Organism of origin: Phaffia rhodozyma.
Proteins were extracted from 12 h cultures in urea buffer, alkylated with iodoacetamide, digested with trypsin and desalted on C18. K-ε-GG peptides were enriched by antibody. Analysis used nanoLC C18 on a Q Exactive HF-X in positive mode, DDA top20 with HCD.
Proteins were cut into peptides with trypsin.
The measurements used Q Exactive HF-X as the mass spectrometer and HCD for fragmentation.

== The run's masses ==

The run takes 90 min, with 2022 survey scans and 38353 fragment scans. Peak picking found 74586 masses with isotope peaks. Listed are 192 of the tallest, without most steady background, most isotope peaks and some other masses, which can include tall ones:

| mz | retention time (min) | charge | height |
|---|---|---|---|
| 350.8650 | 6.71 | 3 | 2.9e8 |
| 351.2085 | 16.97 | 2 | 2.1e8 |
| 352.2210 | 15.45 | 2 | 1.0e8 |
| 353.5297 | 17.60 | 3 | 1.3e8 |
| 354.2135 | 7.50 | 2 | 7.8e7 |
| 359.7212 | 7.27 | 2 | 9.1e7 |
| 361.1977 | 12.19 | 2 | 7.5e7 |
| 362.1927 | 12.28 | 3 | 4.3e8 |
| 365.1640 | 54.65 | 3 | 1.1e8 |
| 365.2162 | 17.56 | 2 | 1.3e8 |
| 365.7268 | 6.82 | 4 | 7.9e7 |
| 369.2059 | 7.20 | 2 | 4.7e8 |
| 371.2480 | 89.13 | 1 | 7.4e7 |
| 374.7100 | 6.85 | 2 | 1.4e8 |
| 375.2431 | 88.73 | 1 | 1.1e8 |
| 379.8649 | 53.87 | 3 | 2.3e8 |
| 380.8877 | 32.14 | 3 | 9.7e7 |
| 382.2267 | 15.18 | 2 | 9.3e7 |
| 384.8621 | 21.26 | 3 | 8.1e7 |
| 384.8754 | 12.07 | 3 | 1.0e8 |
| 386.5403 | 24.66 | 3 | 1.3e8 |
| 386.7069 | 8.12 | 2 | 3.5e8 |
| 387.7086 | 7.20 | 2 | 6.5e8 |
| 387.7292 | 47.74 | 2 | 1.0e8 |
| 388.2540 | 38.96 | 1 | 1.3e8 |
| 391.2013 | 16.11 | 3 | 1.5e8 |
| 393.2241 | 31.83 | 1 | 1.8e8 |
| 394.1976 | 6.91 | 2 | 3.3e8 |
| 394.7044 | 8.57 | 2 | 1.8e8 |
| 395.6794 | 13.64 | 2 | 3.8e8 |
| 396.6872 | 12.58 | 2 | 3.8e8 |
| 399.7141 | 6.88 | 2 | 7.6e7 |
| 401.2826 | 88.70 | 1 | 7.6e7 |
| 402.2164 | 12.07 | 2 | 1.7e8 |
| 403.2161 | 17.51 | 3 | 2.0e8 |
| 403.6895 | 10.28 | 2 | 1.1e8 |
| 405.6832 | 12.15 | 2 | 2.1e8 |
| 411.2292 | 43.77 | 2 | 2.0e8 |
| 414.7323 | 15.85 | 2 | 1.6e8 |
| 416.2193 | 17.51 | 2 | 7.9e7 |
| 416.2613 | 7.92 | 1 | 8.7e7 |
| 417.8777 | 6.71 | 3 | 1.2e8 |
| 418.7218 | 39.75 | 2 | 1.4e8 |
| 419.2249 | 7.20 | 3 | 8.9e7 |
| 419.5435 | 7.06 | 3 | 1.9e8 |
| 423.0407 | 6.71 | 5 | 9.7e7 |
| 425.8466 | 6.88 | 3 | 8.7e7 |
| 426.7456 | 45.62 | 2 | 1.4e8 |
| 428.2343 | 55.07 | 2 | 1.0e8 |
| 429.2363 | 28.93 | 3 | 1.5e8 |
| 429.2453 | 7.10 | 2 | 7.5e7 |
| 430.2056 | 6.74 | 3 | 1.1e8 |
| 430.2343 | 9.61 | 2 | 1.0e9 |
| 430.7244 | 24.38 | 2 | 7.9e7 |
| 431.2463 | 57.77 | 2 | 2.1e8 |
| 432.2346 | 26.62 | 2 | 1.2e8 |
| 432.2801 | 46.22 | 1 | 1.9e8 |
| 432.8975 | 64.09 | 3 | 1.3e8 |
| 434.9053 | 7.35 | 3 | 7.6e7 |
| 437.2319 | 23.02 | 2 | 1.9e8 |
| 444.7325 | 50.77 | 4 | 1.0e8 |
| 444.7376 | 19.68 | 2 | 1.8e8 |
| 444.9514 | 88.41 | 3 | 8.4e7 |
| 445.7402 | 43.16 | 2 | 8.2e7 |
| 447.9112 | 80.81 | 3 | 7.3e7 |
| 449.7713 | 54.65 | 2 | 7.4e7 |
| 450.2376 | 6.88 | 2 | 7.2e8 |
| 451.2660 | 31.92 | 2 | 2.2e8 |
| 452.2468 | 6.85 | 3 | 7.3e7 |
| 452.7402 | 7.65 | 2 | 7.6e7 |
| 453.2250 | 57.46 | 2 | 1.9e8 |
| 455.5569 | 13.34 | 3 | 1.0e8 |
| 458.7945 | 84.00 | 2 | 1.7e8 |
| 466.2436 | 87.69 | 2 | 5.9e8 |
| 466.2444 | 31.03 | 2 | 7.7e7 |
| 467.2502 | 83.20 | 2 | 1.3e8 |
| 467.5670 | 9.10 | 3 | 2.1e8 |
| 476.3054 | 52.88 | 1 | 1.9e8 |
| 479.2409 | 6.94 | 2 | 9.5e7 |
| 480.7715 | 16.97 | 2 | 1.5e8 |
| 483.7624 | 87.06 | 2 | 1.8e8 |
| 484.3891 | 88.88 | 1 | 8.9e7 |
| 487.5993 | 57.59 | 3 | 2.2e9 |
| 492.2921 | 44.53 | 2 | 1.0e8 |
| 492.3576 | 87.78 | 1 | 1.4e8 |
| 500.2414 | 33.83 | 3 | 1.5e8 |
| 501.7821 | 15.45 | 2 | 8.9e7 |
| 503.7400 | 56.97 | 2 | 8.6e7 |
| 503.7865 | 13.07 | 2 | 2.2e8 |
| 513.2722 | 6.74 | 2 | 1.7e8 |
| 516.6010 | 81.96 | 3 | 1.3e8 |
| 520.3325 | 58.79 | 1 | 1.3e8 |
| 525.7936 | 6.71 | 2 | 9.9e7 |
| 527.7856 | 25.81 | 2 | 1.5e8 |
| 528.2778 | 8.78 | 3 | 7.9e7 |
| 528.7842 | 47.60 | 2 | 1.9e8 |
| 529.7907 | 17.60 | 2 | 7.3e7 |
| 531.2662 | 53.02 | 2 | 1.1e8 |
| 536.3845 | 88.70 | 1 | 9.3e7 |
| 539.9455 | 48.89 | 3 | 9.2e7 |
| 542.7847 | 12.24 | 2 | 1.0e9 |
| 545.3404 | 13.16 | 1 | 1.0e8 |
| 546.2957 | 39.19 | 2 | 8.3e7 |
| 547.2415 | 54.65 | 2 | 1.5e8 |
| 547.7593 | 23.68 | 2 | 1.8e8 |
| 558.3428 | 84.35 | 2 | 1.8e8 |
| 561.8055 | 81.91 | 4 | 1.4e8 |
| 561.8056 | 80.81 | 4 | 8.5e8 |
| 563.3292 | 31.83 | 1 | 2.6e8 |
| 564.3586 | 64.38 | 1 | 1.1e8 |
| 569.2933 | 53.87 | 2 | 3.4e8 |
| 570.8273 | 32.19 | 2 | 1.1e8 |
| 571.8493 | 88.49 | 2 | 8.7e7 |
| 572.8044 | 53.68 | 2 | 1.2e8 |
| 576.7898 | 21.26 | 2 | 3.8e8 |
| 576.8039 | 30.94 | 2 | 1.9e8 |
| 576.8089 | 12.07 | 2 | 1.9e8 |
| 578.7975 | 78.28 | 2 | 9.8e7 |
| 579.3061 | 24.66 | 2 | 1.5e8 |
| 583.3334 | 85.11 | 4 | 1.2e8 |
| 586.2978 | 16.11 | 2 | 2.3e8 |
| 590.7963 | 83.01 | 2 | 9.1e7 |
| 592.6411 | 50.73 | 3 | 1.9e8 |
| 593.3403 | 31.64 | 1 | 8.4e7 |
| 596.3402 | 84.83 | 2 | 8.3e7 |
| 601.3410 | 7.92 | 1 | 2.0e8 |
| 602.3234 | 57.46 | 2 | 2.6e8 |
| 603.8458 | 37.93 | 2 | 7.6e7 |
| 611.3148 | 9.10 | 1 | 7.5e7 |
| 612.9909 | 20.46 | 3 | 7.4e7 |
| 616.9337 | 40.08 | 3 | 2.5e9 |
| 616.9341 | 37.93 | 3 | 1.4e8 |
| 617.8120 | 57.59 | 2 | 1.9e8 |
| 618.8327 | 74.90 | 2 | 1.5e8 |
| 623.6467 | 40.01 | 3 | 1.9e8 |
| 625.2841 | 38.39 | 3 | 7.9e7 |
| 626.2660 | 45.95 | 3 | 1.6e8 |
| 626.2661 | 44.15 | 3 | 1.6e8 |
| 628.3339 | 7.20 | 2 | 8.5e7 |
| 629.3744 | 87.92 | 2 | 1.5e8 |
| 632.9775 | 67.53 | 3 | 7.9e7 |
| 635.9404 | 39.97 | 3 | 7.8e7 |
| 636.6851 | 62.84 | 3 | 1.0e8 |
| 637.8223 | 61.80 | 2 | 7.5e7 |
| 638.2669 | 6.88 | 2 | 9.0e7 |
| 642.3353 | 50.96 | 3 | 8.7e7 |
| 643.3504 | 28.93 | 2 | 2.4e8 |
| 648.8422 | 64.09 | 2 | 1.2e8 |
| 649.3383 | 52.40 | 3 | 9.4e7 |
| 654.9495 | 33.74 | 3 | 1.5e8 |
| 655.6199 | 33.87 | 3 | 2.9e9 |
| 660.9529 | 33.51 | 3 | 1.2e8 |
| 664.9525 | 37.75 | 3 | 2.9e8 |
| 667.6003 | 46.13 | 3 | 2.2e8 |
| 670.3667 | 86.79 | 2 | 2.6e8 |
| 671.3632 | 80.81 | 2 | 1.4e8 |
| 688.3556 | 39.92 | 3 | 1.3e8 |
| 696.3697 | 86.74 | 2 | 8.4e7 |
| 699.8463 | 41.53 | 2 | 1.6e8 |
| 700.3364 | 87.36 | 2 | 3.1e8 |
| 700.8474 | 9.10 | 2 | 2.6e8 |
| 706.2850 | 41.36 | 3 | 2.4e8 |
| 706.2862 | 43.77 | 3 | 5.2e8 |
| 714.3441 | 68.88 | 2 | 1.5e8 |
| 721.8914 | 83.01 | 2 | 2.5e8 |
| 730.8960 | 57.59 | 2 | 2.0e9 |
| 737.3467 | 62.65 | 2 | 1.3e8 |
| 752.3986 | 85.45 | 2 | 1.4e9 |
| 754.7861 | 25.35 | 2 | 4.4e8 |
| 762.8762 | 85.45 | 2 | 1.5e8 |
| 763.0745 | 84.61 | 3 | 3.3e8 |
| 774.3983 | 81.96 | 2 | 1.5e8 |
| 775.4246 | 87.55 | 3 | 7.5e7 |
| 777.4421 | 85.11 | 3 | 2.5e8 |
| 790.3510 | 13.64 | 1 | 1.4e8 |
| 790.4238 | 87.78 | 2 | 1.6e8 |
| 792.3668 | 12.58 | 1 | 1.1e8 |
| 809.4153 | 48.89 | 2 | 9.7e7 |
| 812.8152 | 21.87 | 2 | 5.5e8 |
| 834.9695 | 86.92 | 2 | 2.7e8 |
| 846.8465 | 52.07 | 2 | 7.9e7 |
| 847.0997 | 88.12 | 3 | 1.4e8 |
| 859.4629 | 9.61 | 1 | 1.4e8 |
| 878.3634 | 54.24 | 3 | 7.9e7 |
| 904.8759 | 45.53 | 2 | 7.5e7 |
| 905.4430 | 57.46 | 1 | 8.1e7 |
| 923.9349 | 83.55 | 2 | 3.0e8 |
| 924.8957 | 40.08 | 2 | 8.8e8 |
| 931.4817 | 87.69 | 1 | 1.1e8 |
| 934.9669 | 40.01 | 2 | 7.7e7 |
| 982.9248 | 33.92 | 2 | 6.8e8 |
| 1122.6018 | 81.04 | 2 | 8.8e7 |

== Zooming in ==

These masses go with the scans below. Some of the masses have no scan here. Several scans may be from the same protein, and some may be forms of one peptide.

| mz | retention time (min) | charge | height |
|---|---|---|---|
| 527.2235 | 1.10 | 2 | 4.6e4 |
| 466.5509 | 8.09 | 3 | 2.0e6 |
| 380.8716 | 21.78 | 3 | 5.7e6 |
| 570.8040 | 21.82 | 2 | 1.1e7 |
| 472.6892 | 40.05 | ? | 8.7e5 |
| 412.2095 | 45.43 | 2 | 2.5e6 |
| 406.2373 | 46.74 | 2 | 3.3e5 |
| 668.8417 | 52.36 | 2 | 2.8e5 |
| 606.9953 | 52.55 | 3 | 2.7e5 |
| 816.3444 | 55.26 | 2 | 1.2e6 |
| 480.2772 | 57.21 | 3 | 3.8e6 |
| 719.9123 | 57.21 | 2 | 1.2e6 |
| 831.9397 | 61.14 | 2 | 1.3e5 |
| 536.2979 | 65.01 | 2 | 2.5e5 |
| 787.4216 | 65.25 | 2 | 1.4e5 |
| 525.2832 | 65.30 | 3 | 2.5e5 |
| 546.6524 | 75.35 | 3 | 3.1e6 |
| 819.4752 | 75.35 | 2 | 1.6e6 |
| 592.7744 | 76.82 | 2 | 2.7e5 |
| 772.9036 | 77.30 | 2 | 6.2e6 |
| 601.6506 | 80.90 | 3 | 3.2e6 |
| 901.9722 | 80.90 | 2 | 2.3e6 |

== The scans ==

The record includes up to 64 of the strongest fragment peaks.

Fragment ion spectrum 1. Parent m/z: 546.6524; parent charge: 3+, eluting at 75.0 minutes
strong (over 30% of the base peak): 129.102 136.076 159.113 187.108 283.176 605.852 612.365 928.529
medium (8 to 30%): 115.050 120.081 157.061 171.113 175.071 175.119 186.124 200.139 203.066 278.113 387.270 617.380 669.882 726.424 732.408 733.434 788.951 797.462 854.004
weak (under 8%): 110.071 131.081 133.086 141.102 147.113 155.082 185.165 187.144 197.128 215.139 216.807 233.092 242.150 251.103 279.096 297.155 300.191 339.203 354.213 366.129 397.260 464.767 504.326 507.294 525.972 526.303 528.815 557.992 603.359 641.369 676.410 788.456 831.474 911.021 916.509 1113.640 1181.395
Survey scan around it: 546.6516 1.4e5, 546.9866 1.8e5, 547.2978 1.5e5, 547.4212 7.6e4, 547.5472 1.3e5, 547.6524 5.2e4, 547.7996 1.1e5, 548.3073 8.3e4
Peak assignments: 175.119 (y1 +R), 387.270 (y3 +IV), 617.380 (y5 +MV), 732.408 (y6 +D), 831.474 (y7 +V), 928.529 (y8 +P), 464.767 (y8++), 528.815 (y9++ +K), 1113.640 (y10 +G), 605.852 (y11++ +P), 641.369 (y12++ +A), 669.882 (y13++ +G), 726.424 (y14++ +L), 187.108 (b2 +SV), 300.191 (b3 +L), 339.203 (b4-H2O), 507.294 (b6-H2O), 159.113 (a2), 155.082 (int PG), 171.113 (int LG), 186.124 (int GK), 197.128 (int PV), 242.150 (int LGA), 283.176 (int PGK), 354.213 (int APGK)
Peptide matches:
1. SVLGAPGKPVDMVIVR (confident, 99%)

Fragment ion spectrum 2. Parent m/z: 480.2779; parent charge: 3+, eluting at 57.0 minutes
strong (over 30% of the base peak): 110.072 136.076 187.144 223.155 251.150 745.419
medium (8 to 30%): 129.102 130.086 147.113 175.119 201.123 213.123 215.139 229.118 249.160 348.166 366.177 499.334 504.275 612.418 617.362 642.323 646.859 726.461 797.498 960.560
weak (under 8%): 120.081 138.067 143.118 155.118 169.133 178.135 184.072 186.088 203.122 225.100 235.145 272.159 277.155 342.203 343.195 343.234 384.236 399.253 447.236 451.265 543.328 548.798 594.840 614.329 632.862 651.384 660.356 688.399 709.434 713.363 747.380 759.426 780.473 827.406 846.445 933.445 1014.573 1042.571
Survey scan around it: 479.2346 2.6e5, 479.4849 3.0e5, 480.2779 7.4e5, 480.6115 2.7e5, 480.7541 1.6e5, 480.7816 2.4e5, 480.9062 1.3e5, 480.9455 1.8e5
Peak assignments: 147.113 (y1 +K), 343.234 (y3 +PV), 499.334 (y4 +R), 612.418 (y5 +I), 726.461 (y6 +N), 797.498 (y7 +A), 399.253 (y7++), 960.560 (y8 +Y), 594.840 (y10++ +DL), 651.384 (y11++ +L), 251.150 (b2 +HL), 366.177 (b3 +D), 642.323 (b5 +LY), 713.363 (b6 +A), 827.406 (b7 +N), 548.798 (b9++ +IR), 646.859 (b11++ +PV), 129.102 (y1-H2O), 130.086 (y1-NH3), 709.434 (y6-NH3), 780.473 (y7-NH3), 348.166 (b3-H2O), 223.155 (a2), 614.329 (a5), 186.088 (int AN), 201.123 (int LD-CO), 229.118 (int LD), 249.160 (int LY-CO), 277.155 (int LY), 342.203 (int LDL), 384.236 (int NIR), 110.072 (imm H), 136.076 (imm Y)
Peptide matches:
1. HLDLYANIRPVK (confident, 99%)

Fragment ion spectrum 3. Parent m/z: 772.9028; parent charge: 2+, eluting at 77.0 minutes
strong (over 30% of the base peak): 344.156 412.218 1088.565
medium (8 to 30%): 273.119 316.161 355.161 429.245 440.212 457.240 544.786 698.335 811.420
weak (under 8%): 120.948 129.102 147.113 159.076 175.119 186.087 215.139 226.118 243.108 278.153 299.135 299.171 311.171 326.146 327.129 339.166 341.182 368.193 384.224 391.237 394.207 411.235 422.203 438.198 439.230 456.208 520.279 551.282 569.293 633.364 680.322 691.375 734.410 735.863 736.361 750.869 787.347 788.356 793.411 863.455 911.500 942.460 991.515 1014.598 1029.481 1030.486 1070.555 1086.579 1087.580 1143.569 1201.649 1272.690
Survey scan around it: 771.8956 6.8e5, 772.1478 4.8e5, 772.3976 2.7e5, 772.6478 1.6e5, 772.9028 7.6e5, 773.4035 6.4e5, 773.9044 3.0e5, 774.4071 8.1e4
Peak assignments: 147.113 (y1 +K), 278.153 (y2 +M), 391.237 (y3 +I), 520.279 (y4 +E), 633.364 (y5 +I), 734.410 (y6 +T), 863.455 (y7 +E), 991.515 (y8 +Q), 1088.565 (y9 +P), 544.786 (y9++), 1201.649 (y10 +L), 1272.690 (y11 +A), 159.076 (b2 +TG), 273.119 (b3 +N), 344.156 (b4 +A), 457.240 (b5 +L), 129.102 (y1-H2O), 1070.555 (y9-H2O), 326.146 (b4-H2O), 327.129 (b4-NH3), 439.230 (b5-H2O), 440.212 (b5-NH3), 316.161 (a4), 429.245 (a5), 186.087 (int NA), 215.139 (int TI), 226.118 (int PQ), 243.108 (int GNA), 299.171 (int NAL), 355.161 (int PQE), 456.208 (int PQET), 569.293 (int PQETI), 698.335 (int PQETIE)
Peptide matches:
1. TGNALPQETIEIMK (confident, 99%)

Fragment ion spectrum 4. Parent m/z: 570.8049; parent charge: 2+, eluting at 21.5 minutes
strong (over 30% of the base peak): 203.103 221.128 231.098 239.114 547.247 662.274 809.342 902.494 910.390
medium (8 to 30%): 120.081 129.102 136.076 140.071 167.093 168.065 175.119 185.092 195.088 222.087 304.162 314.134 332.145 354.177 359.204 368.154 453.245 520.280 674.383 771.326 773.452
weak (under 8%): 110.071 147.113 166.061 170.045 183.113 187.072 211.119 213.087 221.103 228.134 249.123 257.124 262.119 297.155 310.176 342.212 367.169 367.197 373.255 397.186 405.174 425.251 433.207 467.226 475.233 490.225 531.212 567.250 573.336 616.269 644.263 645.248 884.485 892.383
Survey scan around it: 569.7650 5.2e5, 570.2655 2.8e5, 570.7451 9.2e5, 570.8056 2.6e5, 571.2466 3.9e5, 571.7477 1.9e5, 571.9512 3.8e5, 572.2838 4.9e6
Peak assignments: 175.119 (y1 +R), 373.255 (y3 +VV), 573.336 (y5 +AE), 674.383 (y6 +T), 773.452 (y7 +V), 902.494 (y8 +E), 520.280 (y9++ +H), 239.114 (b2 +TH), 368.154 (b3 +E), 467.226 (b4 +V), 884.485 (y8-H2O), 221.103 (b2-H2O), 211.119 (a2), 110.071 (imm H)
Peptide matches:
1. THEVTAEVVR (confident, 99%)

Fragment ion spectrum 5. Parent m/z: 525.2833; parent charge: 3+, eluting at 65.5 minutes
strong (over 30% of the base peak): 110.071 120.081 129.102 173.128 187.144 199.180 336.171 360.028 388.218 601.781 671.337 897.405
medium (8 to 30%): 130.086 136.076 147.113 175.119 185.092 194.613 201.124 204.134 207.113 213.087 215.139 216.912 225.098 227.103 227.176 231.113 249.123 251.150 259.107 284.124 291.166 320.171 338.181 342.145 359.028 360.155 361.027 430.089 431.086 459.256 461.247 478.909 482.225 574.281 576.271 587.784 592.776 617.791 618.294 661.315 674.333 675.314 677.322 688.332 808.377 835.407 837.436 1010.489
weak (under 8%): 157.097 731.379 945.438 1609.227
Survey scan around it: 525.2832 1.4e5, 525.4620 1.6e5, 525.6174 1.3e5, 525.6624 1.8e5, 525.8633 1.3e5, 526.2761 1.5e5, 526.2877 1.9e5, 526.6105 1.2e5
Peak assignments: 175.119 (y1 +R), 461.247 (y4 +QAS), 576.271 (y5 +D), 677.322 (y6 +T), 897.405 (y8 +GY), 1010.489 (y9 +L), 574.281 (y10++ +H), 617.791 (y11++ +S), 674.333 (y12++ +L), 227.176 (b2 +LL), 199.180 (a2), 320.171 (int LSH-H2O), 338.181 (int LSH), 110.071 (imm H), 136.076 (imm Y), 618.294 (y11++ M+1)
Peptide matches:
1. LLLSHLGYTDQASR (confident, 99%)

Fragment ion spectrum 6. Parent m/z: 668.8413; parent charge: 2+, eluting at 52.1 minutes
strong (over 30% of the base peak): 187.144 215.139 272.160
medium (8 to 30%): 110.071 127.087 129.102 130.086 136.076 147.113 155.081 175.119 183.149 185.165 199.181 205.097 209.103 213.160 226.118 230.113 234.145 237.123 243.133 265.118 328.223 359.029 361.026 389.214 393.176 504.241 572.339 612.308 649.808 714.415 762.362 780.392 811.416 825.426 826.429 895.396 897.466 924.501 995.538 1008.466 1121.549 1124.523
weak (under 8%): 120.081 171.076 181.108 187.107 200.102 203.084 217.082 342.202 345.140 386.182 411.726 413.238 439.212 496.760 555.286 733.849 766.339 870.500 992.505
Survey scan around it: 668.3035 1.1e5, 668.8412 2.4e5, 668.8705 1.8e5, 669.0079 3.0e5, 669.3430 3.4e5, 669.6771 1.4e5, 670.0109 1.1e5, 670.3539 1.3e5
Peak assignments: 147.113 (y1 +K), 389.214 (y4 +ANG), 504.241 (y5 +D), 780.392 (y7 +LY), 1124.523 (y10 +TQD), 213.160 (b2 +VL), 129.102 (y1-H2O), 130.086 (y1-NH3), 187.107 (y2-NH3), 185.165 (a2), 136.076 (imm Y)
Peptide matches:
1. VLTQDLYDANGK (probable, 90%)

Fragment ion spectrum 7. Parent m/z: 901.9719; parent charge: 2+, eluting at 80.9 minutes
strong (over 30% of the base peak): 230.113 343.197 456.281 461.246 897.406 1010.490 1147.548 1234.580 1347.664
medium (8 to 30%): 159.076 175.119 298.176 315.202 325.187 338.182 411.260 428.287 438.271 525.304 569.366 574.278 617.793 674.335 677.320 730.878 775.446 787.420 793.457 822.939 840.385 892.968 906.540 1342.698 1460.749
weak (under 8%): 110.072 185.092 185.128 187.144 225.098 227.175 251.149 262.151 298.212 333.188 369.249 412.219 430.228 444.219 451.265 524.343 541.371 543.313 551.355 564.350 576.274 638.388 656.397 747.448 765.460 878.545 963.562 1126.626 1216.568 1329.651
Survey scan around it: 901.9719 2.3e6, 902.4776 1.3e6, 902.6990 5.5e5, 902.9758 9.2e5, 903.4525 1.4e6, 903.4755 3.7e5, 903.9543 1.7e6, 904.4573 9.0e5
Compared with scan 5, this peptide measures about 229.10 Da heavier. Shared peaks include scan 5's y4, y5, y6, y8, y9, y10++, y11++ and y12++. Shifted by that mass: scan 5's b2 to 456.281 (b5 here).
Peak assignments: 175.119 (y1 +R), 262.151 (y2 +S), 333.188 (y3 +A), 461.246 (y4 +Q), 576.274 (y5 +D), 677.320 (y6 +T), 840.385 (y7 +Y), 897.406 (y8 +G), 1010.490 (y9 +L), 1147.548 (y10 +H), 574.278 (y10++), 1234.580 (y11 +S), 617.793 (y11++), 1347.664 (y12 +L), 674.335 (y12++), 1460.749 (y13 +L), 730.878 (y13++), 787.420 (y14++ +L), 822.939 (y15++ +A), 159.076 (b2 +SA), 230.113 (b3 +A), 343.197 (b4 +L), 456.281 (b5 +L), 569.366 (b6 +L), 656.397 (b7 +S), 793.457 (b8 +H), 906.540 (b9 +L), 963.562 (b10 +G), 1126.626 (b11 +Y), 1342.698 (b13 +TD), 444.219 (y4-NH3), 1216.568 (y11-H2O), 1329.651 (y12-H2O), 325.187 (b4-H2O), 438.271 (b5-H2O), 551.355 (b6-H2O), 638.388 (b7-H2O), 775.446 (b8-H2O), 315.202 (a4), 428.287 (a5), 541.371 (a6), 765.460 (a8), 878.545 (a9), 892.968 (p-H2O++), 185.128 (int AL), 225.098 (int SH), 227.175 (int LL), 251.149 (int HL), 298.212 (int ALL), 338.182 (int LSH), 369.249 (int AALL), 451.265 (int LLSH), 110.072 (imm H)
Peptide matches:
1. SAALLLSHLGYTDQASR (confident, 99%)

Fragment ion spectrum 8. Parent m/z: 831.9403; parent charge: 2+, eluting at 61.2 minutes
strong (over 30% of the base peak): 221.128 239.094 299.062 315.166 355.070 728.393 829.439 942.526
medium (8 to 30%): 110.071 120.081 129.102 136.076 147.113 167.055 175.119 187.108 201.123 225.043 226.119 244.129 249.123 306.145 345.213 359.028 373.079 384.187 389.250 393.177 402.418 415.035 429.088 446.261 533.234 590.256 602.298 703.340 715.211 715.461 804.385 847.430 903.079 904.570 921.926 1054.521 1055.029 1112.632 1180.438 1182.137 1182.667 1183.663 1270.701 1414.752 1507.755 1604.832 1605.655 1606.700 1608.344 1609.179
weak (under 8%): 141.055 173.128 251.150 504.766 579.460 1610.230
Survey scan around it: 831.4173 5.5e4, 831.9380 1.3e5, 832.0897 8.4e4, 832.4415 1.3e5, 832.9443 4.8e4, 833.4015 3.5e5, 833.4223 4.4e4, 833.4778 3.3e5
Peak assignments: 147.113 (y1 +K), 345.213 (y3 +PT), 446.261 (y4 +T), 728.393 (y7 +PGQ), 829.439 (y8 +T), 942.526 (y9 +I), 1112.632 (y11 +GI), 1183.663 (y12 +A), 1270.701 (y13 +S), 1414.752 (y15 +GS), 249.123 (b2 +TF), 306.145 (b3 +G), 393.177 (b4 +S), 129.102 (y1-H2O), 533.234 (b6-H2O), 590.256 (b7-H2O), 703.340 (b8-H2O), 221.128 (a2), 384.187 (int TPGQ), 120.081 (imm F)
Peptide matches:
1. TFGSSAGIITPGQTPTK (confident, 99%)

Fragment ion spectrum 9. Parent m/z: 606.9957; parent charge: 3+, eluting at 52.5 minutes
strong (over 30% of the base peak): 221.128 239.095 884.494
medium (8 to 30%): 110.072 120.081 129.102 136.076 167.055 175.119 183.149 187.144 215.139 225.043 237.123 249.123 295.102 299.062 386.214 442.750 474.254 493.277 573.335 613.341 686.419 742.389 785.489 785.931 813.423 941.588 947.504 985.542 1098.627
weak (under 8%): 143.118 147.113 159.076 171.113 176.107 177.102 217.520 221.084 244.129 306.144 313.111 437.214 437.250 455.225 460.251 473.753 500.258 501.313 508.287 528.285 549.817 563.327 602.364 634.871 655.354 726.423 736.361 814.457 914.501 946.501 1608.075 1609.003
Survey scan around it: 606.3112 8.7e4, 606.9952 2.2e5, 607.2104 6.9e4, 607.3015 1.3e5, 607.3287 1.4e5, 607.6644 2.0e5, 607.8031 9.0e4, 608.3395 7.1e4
Relative to scan 8, the neutral mass is about 156.10 Da heavier. Shared peaks include scan 8's b2 and b3. Moved by the same mass: scan 8's y3 to 501.313 (y4 here), y4 to 602.364 (y5 here), y7 to 884.494 (y8 here), y8 to 985.542 (y9 here), y9 to 1098.627 (y10 here).
Peak assignments: 175.119 (y1 +R), 501.313 (y4 +PTK), 602.364 (y5 +T), 884.494 (y8 +PGQ), 442.750 (y8++), 985.542 (y9 +T), 493.277 (y9++), 1098.627 (y10 +I), 549.817 (y10++), 634.871 (y12++ +GI), 785.931 (y16++), 249.123 (b2 +TF), 306.144 (b3 +G), 221.128 (a2), 143.118 (int GI-CO), 159.076 (int SA), 171.113 (int GI), 187.144 (int IT-CO), 215.139 (int IT), 120.081 (imm F)
Peptide matches:
1. TFGSSAGIITPGQTPTKR (confident, 99%)

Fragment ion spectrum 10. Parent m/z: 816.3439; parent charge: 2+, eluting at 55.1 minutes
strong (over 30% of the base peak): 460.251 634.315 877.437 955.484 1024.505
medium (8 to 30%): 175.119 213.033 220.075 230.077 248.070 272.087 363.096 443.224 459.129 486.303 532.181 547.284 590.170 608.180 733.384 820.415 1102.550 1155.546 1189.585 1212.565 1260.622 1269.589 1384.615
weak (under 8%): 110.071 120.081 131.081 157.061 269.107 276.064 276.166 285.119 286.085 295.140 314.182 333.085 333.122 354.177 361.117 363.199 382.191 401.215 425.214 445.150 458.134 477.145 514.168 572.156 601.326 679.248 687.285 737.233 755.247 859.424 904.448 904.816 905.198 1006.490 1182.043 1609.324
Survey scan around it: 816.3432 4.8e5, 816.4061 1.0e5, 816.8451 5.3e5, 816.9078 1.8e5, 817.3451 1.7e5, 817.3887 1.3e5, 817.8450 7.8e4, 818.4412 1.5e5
Peak assignments: 175.119 (y1 +R), 276.166 (y2 +T), 363.199 (y3 +S), 460.251 (y4 +P), 547.284 (y5 +S), 634.315 (y6 +S), 733.384 (y7 +V), 820.415 (y8 +S), 877.437 (y9 +G), 1024.505 (y10 +F), 1155.546 (y11 +M), 1212.565 (y12 +G), 1269.589 (y13 +G), 1384.615 (y14 +D), 248.070 (b2 +SC[Carbamidomethyl]), 363.096 (b3 +D), 477.145 (b5 +GG), 608.180 (b6 +M), 755.247 (b7 +F), 443.224 (y4-NH3), 859.424 (y9-H2O), 1006.490 (y10-H2O), 459.129 (b5-H2O), 590.170 (b6-H2O), 737.233 (b7-H2O), 220.075 (a2), 230.077 (int DGG), 276.064 (int C[Carbamidomethyl]D), 333.085 (int C[Carbamidomethyl]DG), 361.117 (int DGGM), 120.081 (imm F)
Peptide matches:
1. SC[Carbamidomethyl]DGGMFGSVSSPSTR (confident, 99%)

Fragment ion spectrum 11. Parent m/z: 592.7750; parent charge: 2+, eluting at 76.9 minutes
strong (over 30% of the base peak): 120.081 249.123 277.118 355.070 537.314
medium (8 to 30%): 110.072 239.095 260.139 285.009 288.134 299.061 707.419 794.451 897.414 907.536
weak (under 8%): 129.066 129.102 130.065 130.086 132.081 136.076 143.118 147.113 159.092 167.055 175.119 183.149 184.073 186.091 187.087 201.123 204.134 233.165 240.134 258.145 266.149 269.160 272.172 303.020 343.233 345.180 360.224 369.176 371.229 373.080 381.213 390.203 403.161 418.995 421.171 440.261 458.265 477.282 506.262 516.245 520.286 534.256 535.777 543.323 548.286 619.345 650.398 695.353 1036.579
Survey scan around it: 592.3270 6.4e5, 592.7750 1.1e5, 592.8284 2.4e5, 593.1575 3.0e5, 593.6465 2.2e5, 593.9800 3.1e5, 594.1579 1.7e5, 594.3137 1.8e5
Peak assignments: 147.113 (y1 +K), 204.134 (y2 +G), 360.224 (y4 +GV), 548.286 (y6 +GM), 695.353 (y7 +F), 897.414 (y9 +SD), 288.134 (b2 +TW), 129.102 (y1-H2O), 130.086 (y1-NH3), 260.139 (a2), 120.081 (imm F), 159.092 (imm W)
Peptide matches:
1. TWSDFGMGVGK (confident, 98%)

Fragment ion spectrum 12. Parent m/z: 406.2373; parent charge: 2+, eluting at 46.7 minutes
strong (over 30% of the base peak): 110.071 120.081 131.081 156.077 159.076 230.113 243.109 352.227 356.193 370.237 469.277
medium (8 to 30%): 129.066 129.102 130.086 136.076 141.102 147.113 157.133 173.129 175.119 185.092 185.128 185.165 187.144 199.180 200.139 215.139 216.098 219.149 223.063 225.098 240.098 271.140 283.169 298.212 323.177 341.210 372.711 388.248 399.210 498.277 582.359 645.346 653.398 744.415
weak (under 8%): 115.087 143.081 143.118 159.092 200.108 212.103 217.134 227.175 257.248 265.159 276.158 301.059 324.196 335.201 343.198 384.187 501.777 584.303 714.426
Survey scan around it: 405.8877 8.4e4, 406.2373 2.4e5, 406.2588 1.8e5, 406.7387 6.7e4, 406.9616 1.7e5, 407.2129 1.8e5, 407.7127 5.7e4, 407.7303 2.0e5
Against scan 7, this peptide measures about 991.47 Da lighter. Recurring here: that scan's b2, b3 and b4. Moved by the same mass: that scan's y10 to 156.077 (y1 here), y11 to 243.109 (y2 here), y12 to 356.193 (y3 here), y13 to 469.277 (y4 here).
Peak assignments: 156.077 (y1 +H), 243.109 (y2 +S), 356.193 (y3 +L), 469.277 (y4 +L), 582.359 (y5 +L), 653.398 (y6 +A), 159.076 (b2 +SA), 230.113 (b3 +A), 343.198 (b4 +L), 225.098 (y2-H2O), 212.103 (b3-H2O), 131.081 (a2), 115.087 (int AA-CO), 143.081 (int AA), 157.133 (int AL-CO), 185.128 (int AL), 199.180 (int LL-CO), 227.175 (int LL), 298.212 (int ALL), 110.071 (imm H)
Peptide matches:
1. SAALLLSH (confident, 99%)

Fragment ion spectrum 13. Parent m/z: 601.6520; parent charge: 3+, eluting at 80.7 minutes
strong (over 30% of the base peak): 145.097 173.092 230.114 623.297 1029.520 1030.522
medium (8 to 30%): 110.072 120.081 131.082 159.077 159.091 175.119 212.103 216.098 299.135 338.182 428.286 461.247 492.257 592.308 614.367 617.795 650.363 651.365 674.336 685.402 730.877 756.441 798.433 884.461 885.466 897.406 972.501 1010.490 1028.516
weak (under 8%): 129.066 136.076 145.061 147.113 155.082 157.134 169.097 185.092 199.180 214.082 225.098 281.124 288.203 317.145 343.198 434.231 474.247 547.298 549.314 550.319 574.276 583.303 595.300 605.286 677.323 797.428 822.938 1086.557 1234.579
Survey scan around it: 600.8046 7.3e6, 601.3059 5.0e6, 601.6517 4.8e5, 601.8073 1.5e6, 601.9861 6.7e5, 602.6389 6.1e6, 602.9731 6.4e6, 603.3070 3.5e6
The same neutral mass as scan 7, in a different charge state and at about the same time. The peaks in common include that scan's y8, y9, y10++, y11, y11++, y12++, y13++ and y15++.
Peak assignments: 175.119 (y1 +R), 461.247 (y4 +QAS), 677.323 (y6 +TD), 897.406 (y8 +GY), 1010.490 (y9 +L), 574.276 (y10++ +H), 1234.579 (y11 +S), 617.795 (y11++), 674.336 (y12++ +L), 730.877 (y13++ +L), 822.938 (y15++ +AL), 159.077 (b2 +SA), 230.114 (b3 +A), 343.198 (b4 +L), 212.103 (b3-H2O), 131.082 (a2), 338.182 (int LSH), 110.072 (imm H), 136.076 (imm Y)
Peptide matches:
1. SAALLLSHLGYTDQASR (confident, 99%)
Likely also present: TAGSSFTNFLR/2 at m/z 600.80, with 173.092 (b2), 288.203 (y2), 317.145 (b4), 549.314 (y4), 650.363 (y5), 797.428 (y6), 884.461 (y7), 1028.516 (y9)

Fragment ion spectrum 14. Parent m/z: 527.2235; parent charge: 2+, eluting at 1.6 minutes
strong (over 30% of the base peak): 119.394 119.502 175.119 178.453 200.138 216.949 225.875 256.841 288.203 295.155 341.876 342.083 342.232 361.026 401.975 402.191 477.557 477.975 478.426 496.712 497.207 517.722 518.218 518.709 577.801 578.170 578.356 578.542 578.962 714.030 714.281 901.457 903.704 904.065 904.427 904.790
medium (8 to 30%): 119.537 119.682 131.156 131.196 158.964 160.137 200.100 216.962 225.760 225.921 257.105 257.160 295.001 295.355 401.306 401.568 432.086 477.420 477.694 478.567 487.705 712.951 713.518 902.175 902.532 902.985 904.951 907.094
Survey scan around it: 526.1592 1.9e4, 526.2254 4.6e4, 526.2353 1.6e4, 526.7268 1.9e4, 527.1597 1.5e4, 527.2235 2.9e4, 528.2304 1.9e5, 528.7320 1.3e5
Peak assignments: -
Peptide matches: no peptide assigned

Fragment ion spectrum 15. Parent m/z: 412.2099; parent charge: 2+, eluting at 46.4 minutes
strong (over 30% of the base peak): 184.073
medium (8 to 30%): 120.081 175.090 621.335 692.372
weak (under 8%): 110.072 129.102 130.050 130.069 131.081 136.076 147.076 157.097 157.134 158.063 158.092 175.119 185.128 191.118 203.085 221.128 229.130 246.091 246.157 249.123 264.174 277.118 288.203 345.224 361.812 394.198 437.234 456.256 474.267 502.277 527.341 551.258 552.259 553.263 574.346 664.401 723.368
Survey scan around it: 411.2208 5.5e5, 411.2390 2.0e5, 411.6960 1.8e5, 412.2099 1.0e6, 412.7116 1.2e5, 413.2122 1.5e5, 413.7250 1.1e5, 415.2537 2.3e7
Peak assignments: 175.119 (y1 +R), 246.157 (y2 +A), 345.224 (y3 +V), 474.267 (y4 +E), 621.335 (y5 +F), 692.372 (y6 +A), 203.085 (b2 +MA), 158.092 (y1-NH3), 229.130 (y2-NH3), 456.256 (y4-H2O), 175.090 (a2), 120.081 (imm F)
Peptide matches:
1. MAFEVAR (confident, 99%)

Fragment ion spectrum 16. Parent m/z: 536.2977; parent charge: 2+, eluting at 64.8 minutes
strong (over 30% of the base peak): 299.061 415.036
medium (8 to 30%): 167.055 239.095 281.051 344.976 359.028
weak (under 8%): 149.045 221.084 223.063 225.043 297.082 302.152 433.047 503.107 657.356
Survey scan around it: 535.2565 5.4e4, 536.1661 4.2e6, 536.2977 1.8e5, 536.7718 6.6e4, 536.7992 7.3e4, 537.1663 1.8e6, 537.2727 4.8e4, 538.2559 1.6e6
Peak assignments: 657.356 (y7), 302.152 (b3 +LGM)
Peptide matches:
1. LGMIPADGIGK (possible, 60%)

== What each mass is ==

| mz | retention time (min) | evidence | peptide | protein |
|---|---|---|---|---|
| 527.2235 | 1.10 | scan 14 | no label | - |
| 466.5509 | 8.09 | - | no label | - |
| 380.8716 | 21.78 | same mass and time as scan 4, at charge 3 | THEVTAEVVR | Mitochondrial nad-homo-isocitrate dehydrogenase (A0A0F7SF13) |
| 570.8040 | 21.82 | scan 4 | THEVTAEVVR | Mitochondrial nad-homo-isocitrate dehydrogenase (A0A0F7SF13) |
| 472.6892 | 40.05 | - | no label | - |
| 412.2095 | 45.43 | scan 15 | MAFEVAR | Mitochondrial nad-homo-isocitrate dehydrogenase (A0A0F7SF13) |
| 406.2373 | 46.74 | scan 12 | SAALLLSH | Mitochondrial nad-homo-isocitrate dehydrogenase (A0A0F7SF13) |
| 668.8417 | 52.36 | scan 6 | VLTQDLYDANGK | Mitochondrial nad-homo-isocitrate dehydrogenase (A0A0F7SF13) |
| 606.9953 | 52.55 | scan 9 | TFGSSAGIITPGQTPTKR | Uncharacterized protein (A0A0F7SRV3) |
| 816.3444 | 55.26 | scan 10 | SC[Carbamidomethyl]DGGMFGSVSSPSTR | Mitochondrial nad-homo-isocitrate dehydrogenase (A0A0F7SF13) |
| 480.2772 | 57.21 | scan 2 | HLDLYANIRPVK | Mitochondrial nad-homo-isocitrate dehydrogenase (A0A0F7SF13) |
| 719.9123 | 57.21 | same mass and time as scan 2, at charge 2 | HLDLYANIRPVK | Mitochondrial nad-homo-isocitrate dehydrogenase (A0A0F7SF13) |
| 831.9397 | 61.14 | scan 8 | TFGSSAGIITPGQTPTK | Uncharacterized protein (A0A0F7SRV3) |
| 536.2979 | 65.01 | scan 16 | LGMIPADGIGK (uncertain) | Mitochondrial nad-homo-isocitrate dehydrogenase (A0A0F7SF13), if the peptide is right |
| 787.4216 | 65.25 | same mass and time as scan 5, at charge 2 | LLLSHLGYTDQASR | Mitochondrial nad-homo-isocitrate dehydrogenase (A0A0F7SF13) |
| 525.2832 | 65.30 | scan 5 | LLLSHLGYTDQASR | Mitochondrial nad-homo-isocitrate dehydrogenase (A0A0F7SF13) |
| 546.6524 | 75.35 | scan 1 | SVLGAPGKPVDMVIVR | Mitochondrial nad-homo-isocitrate dehydrogenase (A0A0F7SF13) |
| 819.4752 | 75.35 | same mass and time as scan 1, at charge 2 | SVLGAPGKPVDMVIVR | Mitochondrial nad-homo-isocitrate dehydrogenase (A0A0F7SF13) |
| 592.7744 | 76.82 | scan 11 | TWSDFGMGVGK | Uncharacterized protein (A0A0F7SRV3) |
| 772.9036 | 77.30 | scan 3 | TGNALPQETIEIMK | Mitochondrial nad-homo-isocitrate dehydrogenase (A0A0F7SF13) |
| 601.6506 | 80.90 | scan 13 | SAALLLSHLGYTDQASR | Mitochondrial nad-homo-isocitrate dehydrogenase (A0A0F7SF13) |
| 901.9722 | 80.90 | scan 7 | SAALLLSHLGYTDQASR | Mitochondrial nad-homo-isocitrate dehydrogenase (A0A0F7SF13) |

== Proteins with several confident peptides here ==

- Scans 1, 2, 3, 4, 5, 6, 7, 10, 12, 13 and 15: 10 peptides of Mitochondrial nad-homo-isocitrate dehydrogenase (A0A0F7SF13, Phaffia rhodozyma). These scans cover residues 56-85, 99-126, 171-177, 318-334, 348-359 and 365-374 of its 378 residues. Scan 16 may belong here too.
- Scans 8, 9 and 11: 3 peptides of Uncharacterized protein (A0A0F7SRV3, Phaffia rhodozyma). These scans cover residues 799-816 and 944-954 of its 973 residues.